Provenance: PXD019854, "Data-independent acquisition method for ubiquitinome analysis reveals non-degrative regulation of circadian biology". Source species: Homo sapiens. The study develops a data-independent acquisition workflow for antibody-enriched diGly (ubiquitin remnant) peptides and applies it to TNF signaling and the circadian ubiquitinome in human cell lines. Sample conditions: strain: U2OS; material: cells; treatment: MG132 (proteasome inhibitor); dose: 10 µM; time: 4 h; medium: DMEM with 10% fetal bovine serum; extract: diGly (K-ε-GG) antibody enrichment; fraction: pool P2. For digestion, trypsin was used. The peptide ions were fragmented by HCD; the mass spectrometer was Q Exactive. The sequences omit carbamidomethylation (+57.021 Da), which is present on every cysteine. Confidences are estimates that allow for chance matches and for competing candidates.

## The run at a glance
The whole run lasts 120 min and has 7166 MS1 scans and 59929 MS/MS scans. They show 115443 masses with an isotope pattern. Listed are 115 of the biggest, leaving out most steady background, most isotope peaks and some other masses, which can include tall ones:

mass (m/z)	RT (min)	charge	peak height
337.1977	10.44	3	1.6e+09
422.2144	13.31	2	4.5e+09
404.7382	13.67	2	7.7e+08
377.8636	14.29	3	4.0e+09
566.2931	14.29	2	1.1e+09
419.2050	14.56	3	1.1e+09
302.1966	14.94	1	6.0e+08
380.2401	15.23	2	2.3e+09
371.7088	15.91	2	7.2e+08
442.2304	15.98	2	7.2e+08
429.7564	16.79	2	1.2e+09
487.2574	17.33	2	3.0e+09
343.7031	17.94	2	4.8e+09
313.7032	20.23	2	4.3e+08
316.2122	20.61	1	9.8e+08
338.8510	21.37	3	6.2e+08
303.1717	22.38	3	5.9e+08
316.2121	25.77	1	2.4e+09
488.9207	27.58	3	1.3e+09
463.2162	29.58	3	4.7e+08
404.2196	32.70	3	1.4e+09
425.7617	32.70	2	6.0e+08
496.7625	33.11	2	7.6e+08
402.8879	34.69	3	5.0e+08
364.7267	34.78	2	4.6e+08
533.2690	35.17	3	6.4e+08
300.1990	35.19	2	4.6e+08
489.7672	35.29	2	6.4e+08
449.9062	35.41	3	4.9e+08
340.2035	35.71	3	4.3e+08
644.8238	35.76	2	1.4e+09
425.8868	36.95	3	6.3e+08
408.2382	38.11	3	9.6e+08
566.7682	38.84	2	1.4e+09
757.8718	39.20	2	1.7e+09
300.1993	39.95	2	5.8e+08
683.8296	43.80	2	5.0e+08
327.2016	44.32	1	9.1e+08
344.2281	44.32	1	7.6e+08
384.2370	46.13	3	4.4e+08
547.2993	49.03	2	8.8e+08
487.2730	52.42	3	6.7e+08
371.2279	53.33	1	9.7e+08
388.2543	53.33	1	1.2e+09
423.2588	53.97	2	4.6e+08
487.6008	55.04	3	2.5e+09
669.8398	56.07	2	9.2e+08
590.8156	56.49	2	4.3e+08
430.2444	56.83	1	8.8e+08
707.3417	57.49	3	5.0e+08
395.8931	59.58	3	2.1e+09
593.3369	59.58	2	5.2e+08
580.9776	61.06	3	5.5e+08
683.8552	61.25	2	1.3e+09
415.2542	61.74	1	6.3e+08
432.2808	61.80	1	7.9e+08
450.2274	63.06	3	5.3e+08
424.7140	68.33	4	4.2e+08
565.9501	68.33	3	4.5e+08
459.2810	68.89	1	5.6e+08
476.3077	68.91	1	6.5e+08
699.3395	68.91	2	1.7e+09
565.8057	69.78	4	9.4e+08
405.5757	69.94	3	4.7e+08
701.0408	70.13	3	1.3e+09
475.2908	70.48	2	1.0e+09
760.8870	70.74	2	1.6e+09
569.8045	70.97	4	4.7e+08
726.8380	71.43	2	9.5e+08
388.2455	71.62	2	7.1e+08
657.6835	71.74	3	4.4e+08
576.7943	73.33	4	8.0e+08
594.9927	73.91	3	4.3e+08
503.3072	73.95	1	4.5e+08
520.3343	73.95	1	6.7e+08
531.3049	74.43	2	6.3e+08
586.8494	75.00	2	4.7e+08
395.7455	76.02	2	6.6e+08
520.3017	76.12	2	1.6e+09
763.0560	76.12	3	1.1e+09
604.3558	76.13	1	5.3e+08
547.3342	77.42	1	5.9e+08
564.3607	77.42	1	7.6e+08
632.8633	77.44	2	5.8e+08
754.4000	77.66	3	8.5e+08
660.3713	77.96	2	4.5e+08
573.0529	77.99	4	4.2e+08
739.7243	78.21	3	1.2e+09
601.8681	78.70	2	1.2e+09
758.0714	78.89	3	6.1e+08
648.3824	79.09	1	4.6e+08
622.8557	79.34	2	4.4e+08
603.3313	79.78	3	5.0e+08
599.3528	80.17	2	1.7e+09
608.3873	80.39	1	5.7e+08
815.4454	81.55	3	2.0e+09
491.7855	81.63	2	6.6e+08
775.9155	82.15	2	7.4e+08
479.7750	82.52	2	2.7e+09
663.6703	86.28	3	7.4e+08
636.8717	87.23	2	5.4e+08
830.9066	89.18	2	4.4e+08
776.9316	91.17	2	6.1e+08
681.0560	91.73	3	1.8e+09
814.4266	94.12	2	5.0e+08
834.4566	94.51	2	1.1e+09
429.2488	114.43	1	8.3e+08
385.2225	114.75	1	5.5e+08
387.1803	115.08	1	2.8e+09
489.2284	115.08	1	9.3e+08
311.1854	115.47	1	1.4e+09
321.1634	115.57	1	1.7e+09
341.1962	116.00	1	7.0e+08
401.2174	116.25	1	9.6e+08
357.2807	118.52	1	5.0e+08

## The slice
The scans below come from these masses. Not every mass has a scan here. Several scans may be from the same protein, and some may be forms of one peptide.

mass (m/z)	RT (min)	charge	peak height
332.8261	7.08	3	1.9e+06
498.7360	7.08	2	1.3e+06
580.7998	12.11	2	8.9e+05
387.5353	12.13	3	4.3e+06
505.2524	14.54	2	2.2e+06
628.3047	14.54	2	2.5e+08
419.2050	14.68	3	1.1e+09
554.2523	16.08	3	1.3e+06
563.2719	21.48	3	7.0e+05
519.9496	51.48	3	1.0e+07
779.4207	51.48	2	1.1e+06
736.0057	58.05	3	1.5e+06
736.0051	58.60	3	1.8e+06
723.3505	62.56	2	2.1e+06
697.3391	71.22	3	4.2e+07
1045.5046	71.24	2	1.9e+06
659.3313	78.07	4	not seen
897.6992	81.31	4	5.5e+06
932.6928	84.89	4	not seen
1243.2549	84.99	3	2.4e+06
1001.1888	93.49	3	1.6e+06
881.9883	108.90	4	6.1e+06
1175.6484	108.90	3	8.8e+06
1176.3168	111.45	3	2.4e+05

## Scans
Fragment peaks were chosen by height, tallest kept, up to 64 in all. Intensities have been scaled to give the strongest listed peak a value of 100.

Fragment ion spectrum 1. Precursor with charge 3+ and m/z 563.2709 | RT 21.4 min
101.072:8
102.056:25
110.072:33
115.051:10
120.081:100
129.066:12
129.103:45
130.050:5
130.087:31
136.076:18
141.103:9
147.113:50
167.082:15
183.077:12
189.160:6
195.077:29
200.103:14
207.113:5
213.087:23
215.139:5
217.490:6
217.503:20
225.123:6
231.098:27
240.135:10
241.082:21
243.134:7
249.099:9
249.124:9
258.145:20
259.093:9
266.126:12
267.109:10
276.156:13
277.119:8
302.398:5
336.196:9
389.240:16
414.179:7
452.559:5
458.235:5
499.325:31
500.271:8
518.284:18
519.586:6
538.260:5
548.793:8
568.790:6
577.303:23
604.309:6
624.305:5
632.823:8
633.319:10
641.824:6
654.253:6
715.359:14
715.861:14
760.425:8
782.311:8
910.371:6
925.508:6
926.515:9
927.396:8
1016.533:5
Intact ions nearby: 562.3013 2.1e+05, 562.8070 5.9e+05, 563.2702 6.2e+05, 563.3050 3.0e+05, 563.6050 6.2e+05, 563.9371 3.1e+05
Identified fragments: 147.113: y1, 276.156: y2, 389.240: y3, 518.284: y4, 760.425: y5, 1016.533: y7, 577.303: y8(2+), 641.824: y9(2+), 715.359: y10(2+), 259.093: b2, 129.103: y1-H2O, 130.087: y1-NH3, 258.145: y2-H2O, 500.271: y4-H2O, 568.790: y8-NH3(2+), 632.823: y9-H2O(2+), 241.082: b2-H2O, 654.253: b5-H2O, 782.311: b6-H2O, 910.371: b7-H2O, 102.056: a1, 231.098: a2, 215.139: internal EL-CO, 225.123: internal EL-H2O, 243.134: internal EL, 249.099: internal EH-H2O, 249.124: internal EF-CO, 266.126: internal HQ, 267.109: internal EH, 277.119: internal EF, 414.179: internal FEH, 101.072: Q immonium, 110.072: H immonium, 120.081: F immonium, 633.319: y9-H2O(2+)+i, 715.861: y10(2+)+i
Proposed peptide: EEFEHQQK[GG]ELEK
Confidence in the match: very high
From: Heat shock cognate 71 kDa protein (HSPA8, P11142)

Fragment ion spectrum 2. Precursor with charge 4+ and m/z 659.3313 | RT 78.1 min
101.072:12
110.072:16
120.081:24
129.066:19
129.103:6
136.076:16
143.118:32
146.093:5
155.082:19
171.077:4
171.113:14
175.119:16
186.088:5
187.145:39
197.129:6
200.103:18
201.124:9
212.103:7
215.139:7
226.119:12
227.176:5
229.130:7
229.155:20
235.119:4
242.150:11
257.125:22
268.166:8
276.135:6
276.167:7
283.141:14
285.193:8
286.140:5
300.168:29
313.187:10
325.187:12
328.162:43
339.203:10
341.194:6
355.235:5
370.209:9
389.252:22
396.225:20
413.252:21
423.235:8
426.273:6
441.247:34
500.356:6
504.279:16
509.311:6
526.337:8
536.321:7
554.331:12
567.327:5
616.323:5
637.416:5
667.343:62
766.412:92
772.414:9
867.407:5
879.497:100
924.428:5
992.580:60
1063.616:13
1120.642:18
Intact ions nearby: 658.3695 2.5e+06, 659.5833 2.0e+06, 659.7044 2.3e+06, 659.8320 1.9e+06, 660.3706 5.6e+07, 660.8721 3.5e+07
Identified fragments: 341.194: y3, 616.323: y5, 772.414: y7, 129.103: y1-H2O, 101.072: Q immonium, 110.072: H immonium, 120.081: F immonium, 136.076: Y immonium
Proposed peptide: [Acetyl]-SK[GG]GPAVGIDLGTTYSCVGVFQHGK
Confidence in the match: low
From: Heat shock cognate 71 kDa protein (HSPA8, P11142), if the peptide is right

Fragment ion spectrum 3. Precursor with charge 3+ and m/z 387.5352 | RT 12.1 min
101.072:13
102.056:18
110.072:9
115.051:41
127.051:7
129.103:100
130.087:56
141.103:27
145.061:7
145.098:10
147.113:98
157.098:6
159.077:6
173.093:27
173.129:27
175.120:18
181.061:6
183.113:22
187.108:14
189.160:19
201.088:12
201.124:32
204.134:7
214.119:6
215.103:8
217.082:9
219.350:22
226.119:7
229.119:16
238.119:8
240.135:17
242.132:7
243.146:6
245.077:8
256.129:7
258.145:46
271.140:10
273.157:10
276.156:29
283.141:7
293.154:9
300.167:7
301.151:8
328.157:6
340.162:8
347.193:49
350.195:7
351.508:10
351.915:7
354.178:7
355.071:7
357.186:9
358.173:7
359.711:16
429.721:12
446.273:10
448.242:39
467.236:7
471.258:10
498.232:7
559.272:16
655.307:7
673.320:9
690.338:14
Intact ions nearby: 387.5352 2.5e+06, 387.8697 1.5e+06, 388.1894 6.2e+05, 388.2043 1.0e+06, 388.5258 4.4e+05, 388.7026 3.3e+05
Identified fragments: 147.113: y1, 276.156: y2, 347.193: y3, 448.242: y4, 690.338: y6, 229.119: b2, 471.258: b3, 293.154: b4(2+), 357.186: b5(2+), 129.103: y1-H2O, 130.087: y1-NH3, 258.145: y2-H2O, 559.272: y5-NH3, 673.320: y6-NH3, 201.124: a2, 283.141: internal QTA-H2O, 301.151: internal QTA, 101.072: Q immonium, 102.056: E immonium
Proposed peptide: LDK[GG]NQTAEK
Confidence in the match: very high
From: Heat shock cognate 71 kDa protein (HSPA8, P11142)

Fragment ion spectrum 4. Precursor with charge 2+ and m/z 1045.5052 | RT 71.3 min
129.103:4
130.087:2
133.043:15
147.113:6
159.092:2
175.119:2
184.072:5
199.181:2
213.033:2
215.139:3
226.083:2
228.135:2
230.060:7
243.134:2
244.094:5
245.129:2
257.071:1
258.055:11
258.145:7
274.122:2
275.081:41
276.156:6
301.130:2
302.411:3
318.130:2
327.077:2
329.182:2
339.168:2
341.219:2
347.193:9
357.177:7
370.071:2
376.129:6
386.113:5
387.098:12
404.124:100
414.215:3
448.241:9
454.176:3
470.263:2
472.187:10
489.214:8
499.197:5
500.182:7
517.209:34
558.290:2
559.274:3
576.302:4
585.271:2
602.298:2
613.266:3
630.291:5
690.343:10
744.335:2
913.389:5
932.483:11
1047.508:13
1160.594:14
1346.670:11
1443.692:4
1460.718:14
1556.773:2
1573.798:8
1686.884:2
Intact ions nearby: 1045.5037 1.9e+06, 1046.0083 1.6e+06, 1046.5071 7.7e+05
Relative to scan 3, the neutral mass is about 929.41 Da heavier. Shared peaks include scan 3's y1, y2, y3, y4 and y6.
Identified fragments: 147.113: y1, 276.156: y2, 347.193: y3, 448.241: y4, 576.302: y5, 690.343: y6, 932.483: y7, 1047.508: y8, 1160.594: y9, 1346.670: y10, 1460.718: y11, 1573.798: y12, 1686.884: y13, 275.081: b2, 404.124: b3, 517.209: b4, 630.291: b5, 744.335: b6, 129.103: y1-H2O, 130.087: y1-NH3, 258.145: y2-H2O, 329.182: y3-H2O, 558.290: y5-H2O, 559.274: y5-NH3, 1443.692: y11-NH3, 1556.773: y12-NH3, 257.071: b2-H2O, 258.055: b2-NH3, 386.113: b3-H2O, 387.098: b3-NH3, 499.197: b4-H2O, 500.182: b4-NH3, 613.266: b5-NH3, 913.389: b7-NH3, 133.043: a1, 376.129: a3, 489.214: a4, 602.298: a5, 215.139: internal EI-CO, 226.083: internal NE-H2O, 228.135: internal IN, 243.134: internal EI, 244.094: internal NE, 301.130: internal NW, 339.168: internal NEI-H2O, 341.219: internal IIN, 357.177: internal NEI, 414.215: internal INW, 470.263: internal NEII, 159.092: W immonium
Proposed peptide: CNEIINWLDK[GG]NQTAEK
Confidence in the match: very high
From: Heat shock cognate 71 kDa protein (HSPA8, P11142)

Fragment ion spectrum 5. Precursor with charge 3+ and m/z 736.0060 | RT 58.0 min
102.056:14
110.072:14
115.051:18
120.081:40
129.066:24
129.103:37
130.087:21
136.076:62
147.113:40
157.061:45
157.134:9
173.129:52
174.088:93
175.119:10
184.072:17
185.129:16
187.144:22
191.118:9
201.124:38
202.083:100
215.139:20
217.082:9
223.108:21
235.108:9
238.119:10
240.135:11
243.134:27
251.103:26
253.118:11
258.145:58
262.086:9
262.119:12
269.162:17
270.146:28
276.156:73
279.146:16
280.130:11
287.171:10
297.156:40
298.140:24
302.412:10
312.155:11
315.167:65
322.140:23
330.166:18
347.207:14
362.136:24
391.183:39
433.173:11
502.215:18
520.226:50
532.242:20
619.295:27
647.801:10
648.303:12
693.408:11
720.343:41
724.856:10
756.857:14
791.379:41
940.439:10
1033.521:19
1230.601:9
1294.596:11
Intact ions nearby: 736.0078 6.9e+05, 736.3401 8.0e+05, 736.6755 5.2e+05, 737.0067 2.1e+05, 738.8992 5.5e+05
Identified fragments: 147.113: y1, 276.156: y2, 391.183: y3, 520.226: y4, 619.295: y5, 720.343: y6, 791.379: y7, 1033.521: y8, 1294.596: y10, 647.801: y10(2+), 756.857: y12(2+), 202.083: b2, 315.167: b3, 129.103: y1-H2O, 130.087: y1-NH3, 258.145: y2-H2O, 502.215: y4-H2O, 1230.601: y10-CH4SO, 724.856: y12-CH4SO(2+), 184.072: b2-H2O, 297.156: b3-H2O, 298.140: b3-NH3, 174.088: a2, 287.171: a3, 173.129: internal SL-CO, 201.124: internal SL, 215.139: internal LE-CO, 217.082: internal ES, 223.108: internal SY-CO, 235.108: internal YA, 243.134: internal LE, 251.103: internal SY, 262.086: internal NM[Oxidation], 262.119: internal FN, 312.155: internal SLE-H2O, 322.140: internal SYA, 330.166: internal SLE, 102.056: E immonium, 120.081: F immonium, 136.076: Y immonium, 648.303: y10(2+)+i
Proposed peptide: NSLESYAFNM[Oxidation]K[GG]ATVEDEK
Confidence in the match: very high
From: Heat shock cognate 71 kDa protein (HSPA8, P11142)

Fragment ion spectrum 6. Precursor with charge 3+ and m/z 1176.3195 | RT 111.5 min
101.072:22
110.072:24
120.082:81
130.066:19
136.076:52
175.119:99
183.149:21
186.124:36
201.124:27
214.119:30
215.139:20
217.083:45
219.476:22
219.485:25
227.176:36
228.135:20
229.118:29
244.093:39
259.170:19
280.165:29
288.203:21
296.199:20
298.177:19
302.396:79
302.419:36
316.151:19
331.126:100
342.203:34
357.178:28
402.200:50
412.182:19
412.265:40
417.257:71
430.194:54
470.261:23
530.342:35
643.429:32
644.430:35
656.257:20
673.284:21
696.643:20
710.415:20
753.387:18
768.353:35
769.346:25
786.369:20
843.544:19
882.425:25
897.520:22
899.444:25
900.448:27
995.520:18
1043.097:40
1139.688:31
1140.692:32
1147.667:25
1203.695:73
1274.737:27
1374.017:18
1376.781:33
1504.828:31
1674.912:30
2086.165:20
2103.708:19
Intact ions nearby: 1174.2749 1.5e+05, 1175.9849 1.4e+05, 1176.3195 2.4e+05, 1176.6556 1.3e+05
Identified fragments: 175.119: y1, 417.257: y2, 530.342: y3, 643.429: y4, 843.544: y6, 1203.695: y10, 1274.737: y11, 1504.828: y13, 1674.912: y15, 1043.097: y19(2+), 217.083: b2, 331.126: b3, 430.194: b4, 673.284: b6, 786.369: b7, 899.444: b8, 1139.688: y10-CH4SO, 412.182: b4-H2O, 656.257: b6-NH3, 768.353: b7-H2O, 769.346: b7-NH3, 882.425: b8-NH3, 995.520: b9-NH3, 402.200: a4, 186.124: internal NV-CO, 201.124: internal VT, 214.119: internal NV, 227.176: internal LL, 228.135: internal VQ, 229.118: internal DL, 244.093: internal EN, 280.165: internal VTP-H2O, 298.177: internal VTP, 316.151: internal DVT, 342.203: internal DLL, 357.178: internal QDL, 470.261: internal QDLL, 101.072: Q immonium, 644.430: y4+i, 900.448: b8+i, 1140.692: y10-CH4SO+i
Proposed peptide: SENVQDLLLLDVTPLSLGIETAGGVM[Oxidation]TVLIK[GG]R selected as M+2
Confidence in the match: very high
From: Heat shock cognate 71 kDa protein (HSPA8, P11142)

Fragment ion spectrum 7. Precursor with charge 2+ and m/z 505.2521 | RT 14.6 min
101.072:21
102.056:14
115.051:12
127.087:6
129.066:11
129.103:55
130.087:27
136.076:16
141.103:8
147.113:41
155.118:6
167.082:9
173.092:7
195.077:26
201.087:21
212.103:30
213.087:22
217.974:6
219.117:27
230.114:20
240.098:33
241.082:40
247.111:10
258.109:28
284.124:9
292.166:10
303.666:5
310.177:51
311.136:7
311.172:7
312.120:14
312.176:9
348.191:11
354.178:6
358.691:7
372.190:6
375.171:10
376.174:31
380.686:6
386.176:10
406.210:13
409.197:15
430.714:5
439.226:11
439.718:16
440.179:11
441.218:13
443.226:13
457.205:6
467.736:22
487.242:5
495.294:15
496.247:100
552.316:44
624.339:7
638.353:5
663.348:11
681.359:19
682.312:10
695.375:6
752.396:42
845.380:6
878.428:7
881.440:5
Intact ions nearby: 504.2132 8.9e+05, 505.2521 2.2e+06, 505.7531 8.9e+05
Identified fragments: 147.113: y1, 310.177: y2, 552.316: y3, 681.359: y4, 752.396: y5, 881.440: y6, 258.109: b2, 129.103: y1-H2O, 130.087: y1-NH3, 292.166: y2-H2O, 663.348: y4-H2O, 240.098: b2-H2O, 241.082: b2-NH3, 311.136: b3-H2O, 312.120: b3-NH3, 440.179: b4-H2O, 682.312: b5-H2O, 845.380: b6-H2O, 101.072: a1, 230.114: a2, 496.247: parent-H2O(2+), 173.092: internal EA-CO, 201.087: internal EA, 354.178: internal EK[GG]-H2O, 372.190: internal EK[GG], 406.210: internal K[GG]Y, 443.226: internal AEK[GG], 102.056: E immonium, 136.076: Y immonium
Proposed peptide: QEAEK[GG]YK
Confidence in the match: very high
From: Heat shock cognate 71 kDa protein (HSPA8, P11142) (or a close relative)

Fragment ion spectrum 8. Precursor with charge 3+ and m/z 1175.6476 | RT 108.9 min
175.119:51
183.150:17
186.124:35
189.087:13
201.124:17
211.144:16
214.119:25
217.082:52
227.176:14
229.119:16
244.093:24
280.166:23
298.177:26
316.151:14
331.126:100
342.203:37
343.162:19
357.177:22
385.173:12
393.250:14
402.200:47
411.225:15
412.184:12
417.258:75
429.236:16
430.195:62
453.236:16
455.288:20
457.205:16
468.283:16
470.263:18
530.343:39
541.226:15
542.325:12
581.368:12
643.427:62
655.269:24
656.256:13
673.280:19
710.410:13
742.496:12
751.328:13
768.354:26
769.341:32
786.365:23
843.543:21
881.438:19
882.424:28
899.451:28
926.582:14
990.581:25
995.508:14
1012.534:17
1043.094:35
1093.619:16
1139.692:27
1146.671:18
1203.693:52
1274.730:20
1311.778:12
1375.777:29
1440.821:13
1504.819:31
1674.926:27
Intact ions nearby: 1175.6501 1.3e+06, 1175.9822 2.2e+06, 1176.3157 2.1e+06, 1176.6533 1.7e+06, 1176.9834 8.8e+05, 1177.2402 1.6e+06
Identified fragments: 175.119: y1, 417.258: y2, 530.343: y3, 643.427: y4, 742.496: y5, 843.543: y6, 990.581: y7, 1146.671: y9, 1203.693: y10, 1274.730: y11, 1375.777: y12, 1504.819: y13, 1674.926: y15, 1043.094: y19(2+), 1093.619: y20(2+), 217.082: b2, 331.126: b3, 430.195: b4, 673.280: b6, 786.365: b7, 899.451: b8, 1012.534: b9, 926.582: y7-CH4SO, 1139.692: y10-CH4SO, 1311.778: y12-CH4SO, 1440.821: y13-CH4SO, 412.184: b4-H2O, 541.226: b5-NH3, 655.269: b6-H2O, 656.256: b6-NH3, 768.354: b7-H2O, 769.341: b7-NH3, 881.438: b8-H2O, 882.424: b8-NH3, 995.508: b9-NH3, 189.087: a2, 402.200: a4, 183.150: internal PL-CO, 186.124: internal NV-CO, 201.124: internal VT, 211.144: internal PL, 214.119: internal NV, 227.176: internal LL, 229.119: internal DL, 244.093: internal EN, 280.166: internal VTP-H2O, 298.177: internal VTP, 316.151: internal DVT, 342.203: internal DLL, 343.162: internal ENV, 357.177: internal QDL, 429.236: internal LDVT, 455.288: internal DLLL, 457.205: internal NVQD, 468.283: internal PLSLG, 470.263: internal QDLL, 581.368: internal PLSLGI
Proposed peptide: SENVQDLLLLDVTPLSLGIETAGGVM[Oxidation]TVLIK[GG]R
Confidence in the match: very high
From: Heat shock cognate 71 kDa protein (HSPA8, P11142)

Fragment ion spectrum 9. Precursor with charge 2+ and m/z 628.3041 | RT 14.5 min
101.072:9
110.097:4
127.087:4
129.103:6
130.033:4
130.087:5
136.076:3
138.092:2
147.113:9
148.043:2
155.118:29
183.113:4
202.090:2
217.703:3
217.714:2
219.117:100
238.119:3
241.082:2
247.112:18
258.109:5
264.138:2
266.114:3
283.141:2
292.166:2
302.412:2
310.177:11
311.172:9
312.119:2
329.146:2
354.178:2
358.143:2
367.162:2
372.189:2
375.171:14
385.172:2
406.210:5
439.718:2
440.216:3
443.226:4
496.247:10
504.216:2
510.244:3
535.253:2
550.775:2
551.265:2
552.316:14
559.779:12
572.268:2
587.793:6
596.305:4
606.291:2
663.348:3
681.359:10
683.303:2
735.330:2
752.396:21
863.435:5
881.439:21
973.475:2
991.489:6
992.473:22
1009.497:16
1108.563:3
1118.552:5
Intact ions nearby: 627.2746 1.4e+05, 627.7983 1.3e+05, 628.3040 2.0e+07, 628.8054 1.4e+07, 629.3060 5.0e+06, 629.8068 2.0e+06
Against scan 7, this peptide measures about 246.10 Da heavier. The two peak together, so the shorter may have broken off the longer in the ion source. Shared peaks include scan 7's y1, y2, y3, y4, y5 and y6. Shifted by that mass: that scan's b2 to 504.216 (b4 here).
Identified fragments: 147.113: y1, 310.177: y2, 552.316: y3, 681.359: y4, 752.396: y5, 881.439: y6, 1009.497: y7, 1108.563: y8, 247.112: b2, 375.171: b3, 504.216: b4, 129.103: y1-H2O, 130.087: y1-NH3, 292.166: y2-H2O, 663.348: y4-H2O, 863.435: y6-H2O, 991.489: y7-H2O, 992.473: y7-NH3, 496.247: y7-H2O(2+), 183.113: b2-CH4SO, 311.172: b3-CH4SO, 358.143: b3-NH3, 440.216: b4-CH4SO, 219.117: a2, 596.305: parent-CH4SO(2+), 258.109: internal QE, 329.146: internal QEA, 354.178: internal EK[GG]-H2O, 372.189: internal EK[GG], 406.210: internal K[GG]Y, 443.226: internal AEK[GG], 535.253: internal EK[GG]Y, 572.268: internal EAEK[GG], 606.291: internal AEK[GG]Y, 101.072: Q immonium, 136.076: Y immonium
Proposed peptide: M[Oxidation]VQEAEK[GG]YK
Confidence in the match: very high
From: Heat shock cognate 71 kDa protein (HSPA8, P11142) (or a close relative)

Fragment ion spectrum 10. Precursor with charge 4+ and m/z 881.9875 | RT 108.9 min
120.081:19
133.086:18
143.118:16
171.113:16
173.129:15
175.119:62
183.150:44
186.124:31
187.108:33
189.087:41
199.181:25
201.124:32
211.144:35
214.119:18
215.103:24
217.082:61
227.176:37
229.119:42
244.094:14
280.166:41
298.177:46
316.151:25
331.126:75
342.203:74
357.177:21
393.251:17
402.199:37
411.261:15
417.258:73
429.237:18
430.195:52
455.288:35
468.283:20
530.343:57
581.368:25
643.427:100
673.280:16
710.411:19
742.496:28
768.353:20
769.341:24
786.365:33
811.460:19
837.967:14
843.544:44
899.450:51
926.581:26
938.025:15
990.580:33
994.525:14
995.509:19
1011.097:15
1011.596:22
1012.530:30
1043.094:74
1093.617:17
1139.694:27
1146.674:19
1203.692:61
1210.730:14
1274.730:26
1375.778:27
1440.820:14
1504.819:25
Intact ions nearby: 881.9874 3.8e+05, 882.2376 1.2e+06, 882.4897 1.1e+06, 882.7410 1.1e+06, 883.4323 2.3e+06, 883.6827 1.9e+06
The same neutral mass as scan 8, at another charge and at about the same time. Shared peaks include that scan's y7, y9, y10, y11, y12, y13, y19(2+) and y20(2+).
Identified fragments: 175.119: y1, 417.258: y2, 530.343: y3, 643.427: y4, 742.496: y5, 843.544: y6, 990.580: y7, 1146.674: y9, 1203.692: y10, 1274.730: y11, 1375.778: y12, 1504.819: y13, 837.967: y15(2+), 938.025: y17(2+), 1043.094: y19(2+), 1093.617: y20(2+), 217.082: b2, 331.126: b3, 430.195: b4, 673.280: b6, 786.365: b7, 899.450: b8, 1012.530: b9, 926.581: y7-CH4SO, 1139.694: y10-CH4SO, 1210.730: y11-CH4SO, 1440.820: y13-CH4SO, 1011.097: y19-CH4SO(2+), 768.353: b7-H2O, 769.341: b7-NH3, 994.525: b9-H2O, 995.509: b9-NH3, 189.087: a2, 402.199: a4, 143.118: internal LG-CO, 171.113: internal LG, 173.129: internal VT-CO, 183.150: internal PL-CO, 186.124: internal NV-CO, 187.108: internal DV-CO, 199.181: internal LL-CO, 201.124: internal VT, 211.144: internal PL, 214.119: internal NV, 215.103: internal DV, 227.176: internal LL, 229.119: internal DL, 244.094: internal EN, 280.166: internal VTP-H2O, 298.177: internal VTP, 316.151: internal DVT, 342.203: internal DLL, 357.177: internal QDL, 411.261: internal VTPL, 429.237: internal LDVT, 455.288: internal DLLL, 468.283: internal PLSLG, 581.368: internal PLSLGI, 1011.596: y19-CH4SO(2+)+i
Proposed peptide: SENVQDLLLLDVTPLSLGIETAGGVM[Oxidation]TVLIK[GG]R
Confidence in the match: very high
From: Heat shock cognate 71 kDa protein (HSPA8, P11142)

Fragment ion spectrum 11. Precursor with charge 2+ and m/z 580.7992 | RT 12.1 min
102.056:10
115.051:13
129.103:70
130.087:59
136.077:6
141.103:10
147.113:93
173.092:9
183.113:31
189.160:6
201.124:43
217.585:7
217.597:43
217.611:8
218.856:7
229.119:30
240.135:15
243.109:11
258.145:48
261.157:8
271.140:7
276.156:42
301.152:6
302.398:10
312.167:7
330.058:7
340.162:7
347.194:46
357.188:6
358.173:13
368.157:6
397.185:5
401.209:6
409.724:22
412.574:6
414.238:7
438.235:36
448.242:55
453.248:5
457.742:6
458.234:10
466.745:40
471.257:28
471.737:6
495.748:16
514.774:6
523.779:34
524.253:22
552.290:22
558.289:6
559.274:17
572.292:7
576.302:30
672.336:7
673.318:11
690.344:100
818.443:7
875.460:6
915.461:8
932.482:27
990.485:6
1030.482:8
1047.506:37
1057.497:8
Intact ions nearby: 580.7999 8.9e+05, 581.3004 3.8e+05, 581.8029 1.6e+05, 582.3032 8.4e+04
The same neutral mass as scan 3, in a different charge state and at about the same time. The peaks in common include that scan's b2, b3, b5(2+), y1, y2, y3, y4 and y6.
Identified fragments: 147.113: y1, 276.156: y2, 347.194: y3, 448.242: y4, 576.302: y5, 690.344: y6, 932.482: y7, 466.745: y7(2+), 1047.506: y8, 524.253: y8(2+), 229.119: b2, 471.257: b3, 357.188: b5(2+), 129.103: y1-H2O, 130.087: y1-NH3, 258.145: y2-H2O, 558.289: y5-H2O, 559.274: y5-NH3, 672.336: y6-H2O, 673.318: y6-NH3, 915.461: y7-NH3, 457.742: y7-H2O(2+), 458.234: y7-NH3(2+), 1030.482: y8-NH3, 453.248: b3-H2O, 201.124: a2, 572.292: parent-NH3(2+), 173.092: internal TA, 243.109: internal NQ, 301.152: internal QTA, 358.173: internal DK[GG], 102.056: E immonium
Proposed peptide: LDK[GG]NQTAEK
Confidence in the match: very high
From: Heat shock cognate 71 kDa protein (HSPA8, P11142)

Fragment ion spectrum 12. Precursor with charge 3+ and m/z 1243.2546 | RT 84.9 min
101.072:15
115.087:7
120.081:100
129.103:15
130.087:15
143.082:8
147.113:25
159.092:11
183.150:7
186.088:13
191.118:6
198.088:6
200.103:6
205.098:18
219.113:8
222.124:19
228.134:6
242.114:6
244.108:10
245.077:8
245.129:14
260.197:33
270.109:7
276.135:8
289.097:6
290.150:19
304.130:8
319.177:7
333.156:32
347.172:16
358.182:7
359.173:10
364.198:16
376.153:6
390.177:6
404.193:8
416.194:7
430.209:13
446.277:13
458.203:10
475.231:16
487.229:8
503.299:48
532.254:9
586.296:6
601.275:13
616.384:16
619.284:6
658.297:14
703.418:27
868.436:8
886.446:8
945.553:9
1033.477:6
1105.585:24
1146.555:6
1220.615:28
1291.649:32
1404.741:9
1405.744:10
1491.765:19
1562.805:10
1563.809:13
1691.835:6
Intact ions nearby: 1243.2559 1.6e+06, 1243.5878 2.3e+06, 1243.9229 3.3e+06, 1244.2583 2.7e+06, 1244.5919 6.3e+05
Identified fragments: 147.113: y1, 260.197: y2, 446.277: y3, 503.299: y4, 616.384: y5, 703.418: y6, 945.553: y7, 1105.585: y8, 1220.615: y9, 1291.649: y10, 1404.741: y11, 1491.765: y12, 1562.805: y13, 1691.835: y14, 143.082: b2, 290.150: b3, 347.172: b4, 475.231: b5, 532.254: b6, 619.284: b7, 886.446: b10, 1033.477: b11, 1146.555: b12, 129.103: y1-H2O, 130.087: y1-NH3, 458.203: b5-NH3, 601.275: b7-H2O, 658.297: b8-H2O, 868.436: b10-H2O, 115.087: a2, 319.177: a4, 186.088: internal GQ, 191.118: internal AF-CO, 205.098: internal FG, 219.113: internal AF, 228.134: internal VQ, 242.114: internal SGP, 244.108: internal GW, 245.077: internal DE, 276.135: internal AFG, 289.097: internal QC, 333.156: internal FGQ, 358.182: internal PIM[Oxidation], 376.153: internal M[Oxidation]LD, 390.177: internal FGQG, 404.193: internal AFGQ, 586.296: internal PIM[Oxidation]LD, 101.072: Q immonium, 120.081: F immonium, 159.092: W immonium, 1405.744: y11+i, 1563.809: y13+i
Proposed peptide: AAFGQGSGPIM[Oxidation]LDEVQCTGTEASLADCK[GG]SLGWLK
Confidence in the match: very high
From: Galectin-3-binding protein (LGALS3BP, Q08380)

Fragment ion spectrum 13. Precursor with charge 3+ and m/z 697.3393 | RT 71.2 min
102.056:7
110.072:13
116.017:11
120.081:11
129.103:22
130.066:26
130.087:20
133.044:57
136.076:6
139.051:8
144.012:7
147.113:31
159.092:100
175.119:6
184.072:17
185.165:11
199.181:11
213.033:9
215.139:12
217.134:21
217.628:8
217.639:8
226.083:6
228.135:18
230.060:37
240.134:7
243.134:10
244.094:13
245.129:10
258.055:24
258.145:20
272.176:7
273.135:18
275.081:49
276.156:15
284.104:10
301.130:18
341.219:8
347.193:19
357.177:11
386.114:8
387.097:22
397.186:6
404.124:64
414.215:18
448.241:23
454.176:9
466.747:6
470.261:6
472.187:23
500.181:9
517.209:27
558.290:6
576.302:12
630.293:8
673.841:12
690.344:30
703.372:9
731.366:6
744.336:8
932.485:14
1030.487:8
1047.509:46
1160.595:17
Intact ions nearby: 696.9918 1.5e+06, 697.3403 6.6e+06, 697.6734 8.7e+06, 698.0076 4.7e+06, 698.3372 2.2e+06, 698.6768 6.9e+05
Same neutral mass as scan 4, at another charge and at about the same time. Recurring here: scan 4's y2, y3, y4, y5, y6, y7, y8 and y9.
Identified fragments: 147.113: y1, 276.156: y2, 347.193: y3, 448.241: y4, 576.302: y5, 690.344: y6, 932.485: y7, 466.747: y7(2+), 1047.509: y8, 1160.595: y9, 673.841: y10(2+), 275.081: b2, 404.124: b3, 517.209: b4, 630.293: b5, 744.336: b6, 129.103: y1-H2O, 130.087: y1-NH3, 258.145: y2-H2O, 558.290: y5-H2O, 1030.487: y8-NH3, 258.055: b2-NH3, 386.114: b3-H2O, 387.097: b3-NH3, 500.181: b4-NH3, 133.044: a1, 215.139: internal EI-CO, 226.083: internal NE-H2O, 228.135: internal IN, 243.134: internal EI, 244.094: internal NE, 273.135: internal NW-CO, 301.130: internal NW, 341.219: internal IIN, 357.177: internal NEI, 414.215: internal INW, 470.261: internal NEII, 102.056: E immonium, 159.092: W immonium
Proposed peptide: CNEIINWLDK[GG]NQTAEK
Confidence in the match: very high
From: Heat shock cognate 71 kDa protein (HSPA8, P11142)

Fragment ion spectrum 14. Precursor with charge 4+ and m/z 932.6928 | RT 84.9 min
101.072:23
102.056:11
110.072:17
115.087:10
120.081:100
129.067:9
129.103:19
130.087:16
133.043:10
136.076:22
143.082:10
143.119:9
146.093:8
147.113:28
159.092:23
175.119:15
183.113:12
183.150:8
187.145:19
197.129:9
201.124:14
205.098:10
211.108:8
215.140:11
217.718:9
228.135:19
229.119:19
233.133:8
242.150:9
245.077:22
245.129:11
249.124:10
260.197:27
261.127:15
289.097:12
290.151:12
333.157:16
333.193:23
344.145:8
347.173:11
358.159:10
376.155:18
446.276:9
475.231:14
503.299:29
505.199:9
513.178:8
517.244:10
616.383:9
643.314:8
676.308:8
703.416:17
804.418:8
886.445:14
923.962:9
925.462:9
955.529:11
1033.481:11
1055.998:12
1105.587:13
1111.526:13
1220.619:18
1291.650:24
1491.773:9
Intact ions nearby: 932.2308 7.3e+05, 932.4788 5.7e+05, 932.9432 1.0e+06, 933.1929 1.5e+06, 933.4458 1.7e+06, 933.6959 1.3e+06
Same neutral mass as scan 12, at another charge and at about the same time. The peaks in common include that scan's y3, y4, y5, y6, y8, y9, y10 and y12.
Identified fragments: 147.113: y1, 260.197: y2, 446.276: y3, 503.299: y4, 616.383: y5, 703.416: y6, 1105.587: y8, 1220.619: y9, 1291.650: y10, 1491.773: y12, 925.462: y16(2+), 1055.998: y18(2+), 143.082: b2, 290.151: b3, 347.173: b4, 475.231: b5, 676.308: b8, 886.445: b10, 1033.481: b11, 129.103: y1-H2O, 130.087: y1-NH3, 1111.526: y19-NH3(2+), 115.087: a2, 183.113: internal SL-H2O, 201.124: internal SL, 205.098: internal FG, 228.135: internal VQ, 229.119: internal LD, 233.133: internal IM[Oxidation]-CO, 245.077: internal DE, 261.127: internal IM[Oxidation], 289.097: internal QC, 333.157: internal FGQ, 344.145: internal DEV, 358.159: internal LDE, 376.155: internal M[Oxidation]LD, 505.199: internal M[Oxidation]LDE, 101.072: Q immonium, 102.056: E immonium, 120.081: F immonium, 133.043: C(cam) immonium, 159.092: W immonium
Proposed peptide: AAFGQGSGPIM[Oxidation]LDEVQCTGTEASLADCK[GG]SLGWLK
Confidence in the match: very high
From: Galectin-3-binding protein (LGALS3BP, Q08380)

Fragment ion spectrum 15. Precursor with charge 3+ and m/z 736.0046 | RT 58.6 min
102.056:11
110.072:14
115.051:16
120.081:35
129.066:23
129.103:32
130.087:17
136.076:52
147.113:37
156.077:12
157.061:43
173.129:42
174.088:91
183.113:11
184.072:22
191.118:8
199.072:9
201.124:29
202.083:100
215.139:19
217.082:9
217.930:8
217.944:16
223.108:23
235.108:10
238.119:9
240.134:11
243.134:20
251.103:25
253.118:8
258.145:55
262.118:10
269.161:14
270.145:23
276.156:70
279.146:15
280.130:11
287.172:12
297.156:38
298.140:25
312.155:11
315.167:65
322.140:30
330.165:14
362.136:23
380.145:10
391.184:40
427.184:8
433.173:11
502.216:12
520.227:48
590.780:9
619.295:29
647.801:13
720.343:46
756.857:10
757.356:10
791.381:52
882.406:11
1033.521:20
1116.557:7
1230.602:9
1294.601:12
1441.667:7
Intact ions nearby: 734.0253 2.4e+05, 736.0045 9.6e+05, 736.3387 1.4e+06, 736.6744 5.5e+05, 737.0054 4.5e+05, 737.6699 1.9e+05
The same precursor as scan 5. Shared peaks include that scan's y4, y5, y6, y7, y8, y10, y10(2+) and y12(2+).
Identified fragments: 147.113: y1, 276.156: y2, 391.184: y3, 520.227: y4, 619.295: y5, 720.343: y6, 791.381: y7, 1033.521: y8, 590.780: y9(2+), 1294.601: y10, 647.801: y10(2+), 1441.667: y11, 756.857: y12(2+), 202.083: b2, 315.167: b3, 129.103: y1-H2O, 130.087: y1-NH3, 258.145: y2-H2O, 502.216: y4-H2O, 1116.557: y9-CH4SO, 1230.602: y10-CH4SO, 184.072: b2-H2O, 297.156: b3-H2O, 298.140: b3-NH3, 427.184: b4-NH3, 174.088: a2, 287.172: a3, 173.129: internal SL-CO, 183.113: internal SL-H2O, 199.072: internal ES-H2O, 201.124: internal SL, 215.139: internal LE-CO, 217.082: internal ES, 223.108: internal SY-CO, 235.108: internal YA, 243.134: internal LE, 251.103: internal SY, 262.118: internal FN, 312.155: internal SLE-H2O, 322.140: internal SYA, 330.165: internal SLE, 362.136: internal ESY-H2O, 380.145: internal ESY, 102.056: E immonium, 120.081: F immonium, 136.076: Y immonium, 757.356: y12(2+)+i
Proposed peptide: NSLESYAFNM[Oxidation]K[GG]ATVEDEK
Confidence in the match: very high
From: Heat shock cognate 71 kDa protein (HSPA8, P11142)

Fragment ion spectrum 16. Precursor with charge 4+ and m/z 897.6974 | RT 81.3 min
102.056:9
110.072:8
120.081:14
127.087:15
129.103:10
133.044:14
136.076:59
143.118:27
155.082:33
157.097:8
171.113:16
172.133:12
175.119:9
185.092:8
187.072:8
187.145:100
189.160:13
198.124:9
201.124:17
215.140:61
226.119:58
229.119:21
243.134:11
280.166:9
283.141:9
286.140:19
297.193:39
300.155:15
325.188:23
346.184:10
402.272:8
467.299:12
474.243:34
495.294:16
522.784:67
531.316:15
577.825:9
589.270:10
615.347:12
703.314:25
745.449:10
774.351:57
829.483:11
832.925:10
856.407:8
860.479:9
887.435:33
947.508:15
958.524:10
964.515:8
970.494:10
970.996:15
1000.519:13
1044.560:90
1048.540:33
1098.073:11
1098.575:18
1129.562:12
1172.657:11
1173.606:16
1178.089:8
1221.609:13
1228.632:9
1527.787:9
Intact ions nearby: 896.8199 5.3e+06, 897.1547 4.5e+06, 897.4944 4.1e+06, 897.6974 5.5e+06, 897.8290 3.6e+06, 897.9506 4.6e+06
Identified fragments: 175.119: y1, 346.184: y3, 474.243: y4, 589.270: y5, 703.314: y6, 774.351: y7, 887.435: y8, 1000.519: y9, 1129.562: y10, 1228.632: y11, 1527.787: y13, 832.925: y14(2+), 970.494: y16(2+), 1048.540: y18(2+), 1098.073: y19(2+), 1178.089: y20(2+), 1221.609: y21(2+), 155.082: b2, 226.119: b3, 325.188: b4, 495.294: b6, 964.515: b11-H2O, 127.087: a2, 198.124: a3, 297.193: a4, 467.299: a6, 129.103: internal VG-CO, 143.118: internal AV-CO, 157.097: internal VG, 171.113: internal AV, 201.124: internal ID-CO, 215.140: internal EI-CO, 229.119: internal ID, 243.134: internal EI, 286.140: internal GID, 102.056: E immonium, 110.072: H immonium, 120.081: F immonium, 133.044: C(cam) immonium, 136.076: Y immonium, 970.996: y16(2+)+i, 1098.575: y19(2+)+i
Proposed peptide: GPAVGIDLGTTYSCVGVFQHGK[GG]VEIIANDQGNR selected as M+1
Confidence in the match: very high
From: Heat shock cognate 71 kDa protein (HSPA8, P11142)

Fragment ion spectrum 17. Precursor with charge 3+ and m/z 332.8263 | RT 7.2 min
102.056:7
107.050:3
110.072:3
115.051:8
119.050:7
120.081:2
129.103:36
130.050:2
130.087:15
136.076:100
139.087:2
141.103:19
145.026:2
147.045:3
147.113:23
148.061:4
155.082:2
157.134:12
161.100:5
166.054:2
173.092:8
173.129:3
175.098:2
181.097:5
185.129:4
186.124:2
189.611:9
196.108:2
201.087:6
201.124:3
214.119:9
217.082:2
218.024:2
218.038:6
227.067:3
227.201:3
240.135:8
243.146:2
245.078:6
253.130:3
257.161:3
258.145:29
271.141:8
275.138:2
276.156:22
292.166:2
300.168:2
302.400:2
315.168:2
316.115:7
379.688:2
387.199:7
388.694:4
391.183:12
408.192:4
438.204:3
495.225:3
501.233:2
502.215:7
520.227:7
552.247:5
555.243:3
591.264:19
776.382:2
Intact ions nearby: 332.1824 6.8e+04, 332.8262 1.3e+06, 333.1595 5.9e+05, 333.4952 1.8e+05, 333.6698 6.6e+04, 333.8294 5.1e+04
Identified fragments: 147.113: y1, 276.156: y2, 391.183: y3, 520.227: y4, 591.264: y5, 129.103: y1-H2O, 130.087: y1-NH3, 258.145: y2-H2O, 502.215: y4-H2O, 173.092: internal AE-CO, 201.087: internal AE, 217.082: internal ED-CO, 227.067: internal ED-H2O, 245.078: internal ED, 316.115: internal AED, 102.056: E immonium, 136.076: Y immonium
Proposed peptide: YK[GG]AEDEK
Confidence in the match: very high
From: Heat shock cognate 71 kDa protein (HSPA8, P11142)

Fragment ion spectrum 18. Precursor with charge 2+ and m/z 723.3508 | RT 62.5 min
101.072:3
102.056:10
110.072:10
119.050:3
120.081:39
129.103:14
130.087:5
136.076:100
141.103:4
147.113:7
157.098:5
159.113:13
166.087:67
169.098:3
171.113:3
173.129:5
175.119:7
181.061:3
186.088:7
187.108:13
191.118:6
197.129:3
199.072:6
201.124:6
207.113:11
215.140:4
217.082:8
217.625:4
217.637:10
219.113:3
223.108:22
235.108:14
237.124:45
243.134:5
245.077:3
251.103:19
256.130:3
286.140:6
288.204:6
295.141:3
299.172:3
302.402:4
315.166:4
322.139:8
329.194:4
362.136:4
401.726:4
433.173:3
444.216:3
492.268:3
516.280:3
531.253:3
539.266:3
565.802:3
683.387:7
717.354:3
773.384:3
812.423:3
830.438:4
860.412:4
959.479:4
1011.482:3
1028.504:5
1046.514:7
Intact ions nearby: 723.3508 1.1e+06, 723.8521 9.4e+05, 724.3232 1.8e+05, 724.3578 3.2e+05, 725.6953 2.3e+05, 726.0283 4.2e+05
Identified fragments: 166.087: y1, 237.124: y2, 187.108: b2, 516.280: b4, 717.354: b6, 830.438: b7, 959.479: b8, 1046.514: b9, 219.113: y2-H2O, 169.098: b2-H2O, 256.130: b3-H2O, 812.423: b7-H2O, 1028.504: b9-H2O, 159.113: a2, 173.129: internal SL-CO, 199.072: internal ES-H2O, 201.124: internal SL, 207.113: internal YA-CO, 215.140: internal LE-CO, 217.082: internal ES, 223.108: internal SY-CO, 235.108: internal YA, 243.134: internal LE, 251.103: internal SY, 315.166: internal NSL, 322.139: internal SYA, 531.253: internal SSK[GG]N, 102.056: E immonium, 120.081: F immonium, 136.076: Y immonium
Proposed peptide: VSSK[GG]NSLESYAF
Confidence in the match: very high
From: Heat shock cognate 71 kDa protein (HSPA8, P11142)

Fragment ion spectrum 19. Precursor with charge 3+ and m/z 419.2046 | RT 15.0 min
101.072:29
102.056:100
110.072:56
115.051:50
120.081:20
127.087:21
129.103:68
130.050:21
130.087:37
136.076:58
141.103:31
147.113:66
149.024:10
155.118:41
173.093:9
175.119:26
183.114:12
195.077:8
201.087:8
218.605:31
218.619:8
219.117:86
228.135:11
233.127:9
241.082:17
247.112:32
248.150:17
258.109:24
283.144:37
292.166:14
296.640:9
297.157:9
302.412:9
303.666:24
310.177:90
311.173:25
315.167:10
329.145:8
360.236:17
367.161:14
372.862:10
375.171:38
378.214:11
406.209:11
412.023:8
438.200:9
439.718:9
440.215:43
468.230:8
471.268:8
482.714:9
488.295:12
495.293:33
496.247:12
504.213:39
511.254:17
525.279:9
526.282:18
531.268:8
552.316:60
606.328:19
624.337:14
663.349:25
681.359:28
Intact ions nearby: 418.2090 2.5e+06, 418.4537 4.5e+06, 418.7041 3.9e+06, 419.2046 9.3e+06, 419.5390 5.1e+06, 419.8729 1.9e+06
Same neutral mass as scan 9, in a different charge state. Recurring here: that scan's b2, b3, b4, y1, y2, y3 and y4.
Identified fragments: 147.113: y1, 310.177: y2, 552.316: y3, 681.359: y4, 247.112: b2, 375.171: b3, 504.213: b4, 129.103: y1-H2O, 130.087: y1-NH3, 292.166: y2-H2O, 663.349: y4-H2O, 496.247: y7-H2O(2+), 183.114: b2-CH4SO, 311.173: b3-CH4SO, 440.215: b4-CH4SO, 511.254: b5-CH4SO, 219.117: a2, 329.145: internal QEA, 101.072: Q immonium, 102.056: E immonium, 136.076: Y immonium
Proposed peptide: M[Oxidation]VQEAEK[GG]YK
Confidence in the match: very high
From: Heat shock cognate 71 kDa protein (HSPA8, P11142) (or a close relative)

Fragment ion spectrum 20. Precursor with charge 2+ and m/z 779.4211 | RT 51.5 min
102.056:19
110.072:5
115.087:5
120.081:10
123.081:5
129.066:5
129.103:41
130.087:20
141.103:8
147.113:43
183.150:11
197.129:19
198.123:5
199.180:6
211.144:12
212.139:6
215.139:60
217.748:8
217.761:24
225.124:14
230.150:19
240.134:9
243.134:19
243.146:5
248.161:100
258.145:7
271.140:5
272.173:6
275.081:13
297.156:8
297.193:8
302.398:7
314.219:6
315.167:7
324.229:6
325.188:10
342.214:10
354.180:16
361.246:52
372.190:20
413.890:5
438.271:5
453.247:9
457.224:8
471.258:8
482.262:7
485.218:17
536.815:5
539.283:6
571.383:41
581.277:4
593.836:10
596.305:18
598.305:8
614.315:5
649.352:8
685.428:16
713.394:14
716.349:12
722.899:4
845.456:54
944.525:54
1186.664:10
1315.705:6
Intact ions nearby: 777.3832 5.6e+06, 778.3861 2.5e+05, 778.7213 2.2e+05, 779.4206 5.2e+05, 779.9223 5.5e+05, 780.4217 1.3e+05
Identified fragments: 147.113: y1, 248.161: y2, 361.246: y3, 571.383: y5, 685.428: y6, 845.456: y7, 944.525: y8, 1186.664: y9, 593.836: y9(2+), 1315.705: y10, 243.134: b2, 614.315: b4, 129.103: y1-H2O, 130.087: y1-NH3, 230.150: y2-H2O, 649.352: y10-H2O(2+), 225.124: b2-H2O, 596.305: b4-H2O, 102.056: a1, 215.139: a2, 183.150: internal PI-CO, 211.144: internal PI, 275.081: internal CN, 314.219: internal K[GG]V-CO, 324.229: internal PII, 325.188: internal NPI, 342.214: internal K[GG]V, 354.180: internal EK[GG]-H2O, 372.190: internal EK[GG], 438.271: internal NPII, 453.247: internal EK[GG]V-H2O, 471.258: internal EK[GG]V, 485.218: internal CNPI
Proposed peptide: ELEK[GG]VCNPIITK
Confidence in the match: very high
From: Heat shock cognate 71 kDa protein (HSPA8, P11142)

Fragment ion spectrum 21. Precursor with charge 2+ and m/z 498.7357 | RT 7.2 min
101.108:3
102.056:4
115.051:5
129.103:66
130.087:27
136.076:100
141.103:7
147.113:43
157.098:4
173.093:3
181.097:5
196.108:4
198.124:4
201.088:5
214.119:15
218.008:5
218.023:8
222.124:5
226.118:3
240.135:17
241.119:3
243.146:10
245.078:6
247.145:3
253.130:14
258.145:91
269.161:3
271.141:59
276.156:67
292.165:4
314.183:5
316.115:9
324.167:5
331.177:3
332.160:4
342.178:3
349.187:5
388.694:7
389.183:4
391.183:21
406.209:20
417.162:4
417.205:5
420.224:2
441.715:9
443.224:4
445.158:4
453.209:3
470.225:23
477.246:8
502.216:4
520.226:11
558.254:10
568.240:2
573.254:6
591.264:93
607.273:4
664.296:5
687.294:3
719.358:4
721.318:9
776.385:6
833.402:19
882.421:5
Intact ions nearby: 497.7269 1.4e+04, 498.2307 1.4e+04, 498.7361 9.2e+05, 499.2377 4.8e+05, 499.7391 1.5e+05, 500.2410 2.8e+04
Same neutral mass as scan 17, in a different charge state and at about the same time. Shared peaks include scan 17's y1, y2, y3, y4 and y5.
Identified fragments: 147.113: y1, 276.156: y2, 391.183: y3, 520.226: y4, 591.264: y5, 833.402: y6, 417.205: y6(2+), 406.209: b2, 477.246: b3, 721.318: b5, 129.103: y1-H2O, 130.087: y1-NH3, 258.145: y2-H2O, 502.216: y4-H2O, 573.254: y5-H2O, 389.183: b2-NH3, 173.093: internal AE-CO, 201.088: internal AE, 245.078: internal ED, 314.183: internal K[GG]A, 316.115: internal AED, 443.224: internal K[GG]AE, 445.158: internal AEDE, 558.254: internal K[GG]AED, 101.108: K immonium, 102.056: E immonium, 136.076: Y immonium
Proposed peptide: YK[GG]AEDEK
Confidence in the match: very high
From: Heat shock cognate 71 kDa protein (HSPA8, P11142)

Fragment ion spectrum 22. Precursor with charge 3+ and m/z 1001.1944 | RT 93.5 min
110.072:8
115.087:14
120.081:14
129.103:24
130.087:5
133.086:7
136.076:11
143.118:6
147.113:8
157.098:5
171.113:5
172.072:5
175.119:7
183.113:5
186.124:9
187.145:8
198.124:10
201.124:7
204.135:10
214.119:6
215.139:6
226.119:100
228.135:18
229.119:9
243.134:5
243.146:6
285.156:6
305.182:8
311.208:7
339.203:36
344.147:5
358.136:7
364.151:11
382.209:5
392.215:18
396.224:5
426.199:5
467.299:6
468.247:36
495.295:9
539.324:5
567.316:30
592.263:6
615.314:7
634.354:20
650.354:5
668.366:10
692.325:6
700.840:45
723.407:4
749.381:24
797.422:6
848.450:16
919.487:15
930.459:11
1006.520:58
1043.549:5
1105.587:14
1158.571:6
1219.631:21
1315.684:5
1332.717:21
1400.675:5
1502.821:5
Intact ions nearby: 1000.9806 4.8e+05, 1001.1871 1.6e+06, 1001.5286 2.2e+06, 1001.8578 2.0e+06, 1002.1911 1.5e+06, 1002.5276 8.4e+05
Identified fragments: 147.113: y1, 204.135: y2, 305.182: y3, 392.215: y4, 634.354: y5, 749.381: y6, 848.450: y7, 919.487: y8, 1006.520: y9, 1105.587: y10, 1219.631: y11, 1332.717: y12, 1502.821: y14, 157.098: b2, 382.209: b4, 495.295: b5, 723.407: b7, 130.087: y1-NH3, 186.124: y2-H2O, 1315.684: y12-NH3, 129.103: a2, 467.299: a5, 285.156: internal NGI, 339.203: internal PQI, 344.147: internal DID, 358.136: internal DANG, 364.151: internal TFD, 468.247: internal PQIE, 567.316: internal PQIEV, 668.366: internal PQIEVT, 120.081: F immonium
Proposed peptide: GVPQIEVTFDIDANGILNVSAVDK[GG]STGK
Confidence in the match: high
From: Heat shock cognate 71 kDa protein (HSPA8, P11142)

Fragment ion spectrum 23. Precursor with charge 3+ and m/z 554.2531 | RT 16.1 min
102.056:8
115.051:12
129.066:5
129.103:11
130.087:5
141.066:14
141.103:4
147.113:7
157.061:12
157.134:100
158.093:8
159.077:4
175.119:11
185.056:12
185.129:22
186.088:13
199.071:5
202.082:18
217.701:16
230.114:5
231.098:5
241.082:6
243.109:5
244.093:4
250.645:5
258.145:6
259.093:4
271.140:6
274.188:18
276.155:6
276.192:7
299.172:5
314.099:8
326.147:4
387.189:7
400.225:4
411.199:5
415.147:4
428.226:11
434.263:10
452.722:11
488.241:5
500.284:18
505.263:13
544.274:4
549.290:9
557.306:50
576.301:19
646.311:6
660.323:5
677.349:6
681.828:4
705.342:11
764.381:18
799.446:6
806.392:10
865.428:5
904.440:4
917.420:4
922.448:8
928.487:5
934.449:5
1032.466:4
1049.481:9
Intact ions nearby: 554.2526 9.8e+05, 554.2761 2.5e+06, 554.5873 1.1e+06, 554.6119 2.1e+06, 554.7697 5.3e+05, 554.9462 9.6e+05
Identified fragments: 175.119: y1, 274.188: y2, 500.284: y4, 250.645: y4(2+), 557.306: y5, 799.446: y6, 400.225: y6(2+), 928.487: y7, 202.082: b2, 158.093: y1-NH3, 185.056: b2-NH3, 314.099: b3-NH3, 102.056: E immonium
Proposed peptide: SNEEGSEEK[GG]GPEVR
Confidence in the match: very high
From: 14-3-3 protein sigma (SFN, P31947)

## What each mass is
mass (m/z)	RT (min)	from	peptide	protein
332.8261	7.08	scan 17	YK[GG]AEDEK	HSPA8
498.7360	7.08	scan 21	YK[GG]AEDEK	HSPA8
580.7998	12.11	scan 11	LDK[GG]NQTAEK	HSPA8
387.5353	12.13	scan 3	LDK[GG]NQTAEK	HSPA8
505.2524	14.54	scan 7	QEAEK[GG]YK	HSPA8 (or a close relative)
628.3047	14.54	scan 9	M[Oxidation]VQEAEK[GG]YK	HSPA8 (or a close relative)
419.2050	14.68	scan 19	M[Oxidation]VQEAEK[GG]YK	HSPA8 (or a close relative)
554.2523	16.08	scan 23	SNEEGSEEK[GG]GPEVR	SFN
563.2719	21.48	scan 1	EEFEHQQK[GG]ELEK	HSPA8
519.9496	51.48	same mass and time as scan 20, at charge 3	ELEK[GG]VCNPIITK	HSPA8
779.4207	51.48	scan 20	ELEK[GG]VCNPIITK	HSPA8
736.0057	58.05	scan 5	NSLESYAFNM[Oxidation]K[GG]ATVEDEK	HSPA8
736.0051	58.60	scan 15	NSLESYAFNM[Oxidation]K[GG]ATVEDEK	HSPA8
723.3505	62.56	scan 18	VSSK[GG]NSLESYAF	HSPA8
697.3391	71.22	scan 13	CNEIINWLDK[GG]NQTAEK	HSPA8
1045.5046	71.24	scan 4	CNEIINWLDK[GG]NQTAEK	HSPA8
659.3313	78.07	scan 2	[Acetyl]-SK[GG]GPAVGIDLGTTYSCVGVFQHGK (uncertain)	HSPA8, if the peptide is right
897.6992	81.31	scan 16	GPAVGIDLGTTYSCVGVFQHGK[GG]VEIIANDQGNR selected as M+1	HSPA8
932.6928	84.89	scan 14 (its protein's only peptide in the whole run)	AAFGQGSGPIM[Oxidation]LDEVQCTGTEASLADCK[GG]SLGWLK	LGALS3BP (rests on one peptide)
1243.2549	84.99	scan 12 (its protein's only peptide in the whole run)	AAFGQGSGPIM[Oxidation]LDEVQCTGTEASLADCK[GG]SLGWLK	LGALS3BP (rests on one peptide)
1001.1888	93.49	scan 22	GVPQIEVTFDIDANGILNVSAVDK[GG]STGK	HSPA8
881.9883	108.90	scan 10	SENVQDLLLLDVTPLSLGIETAGGVM[Oxidation]TVLIK[GG]R	HSPA8
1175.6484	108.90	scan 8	SENVQDLLLLDVTPLSLGIETAGGVM[Oxidation]TVLIK[GG]R	HSPA8
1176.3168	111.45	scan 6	SENVQDLLLLDVTPLSLGIETAGGVM[Oxidation]TVLIK[GG]R selected as M+2	HSPA8

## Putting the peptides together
- Scans 1, 3, 4, 5, 6, 7, 8, 9, 10, 11, 13, 15, 16, 17, 18, 19, 20, 21 and 22: 12 peptides of Heat shock cognate 71 kDa protein (HSPA8, P11142). These scans cover residues 4-36, 385-416, 470-497, 518-531, 536-557 and 574-609 of its 646 residues. 2 of the peptides could also come from a close relative. Scan 2 may belong here too.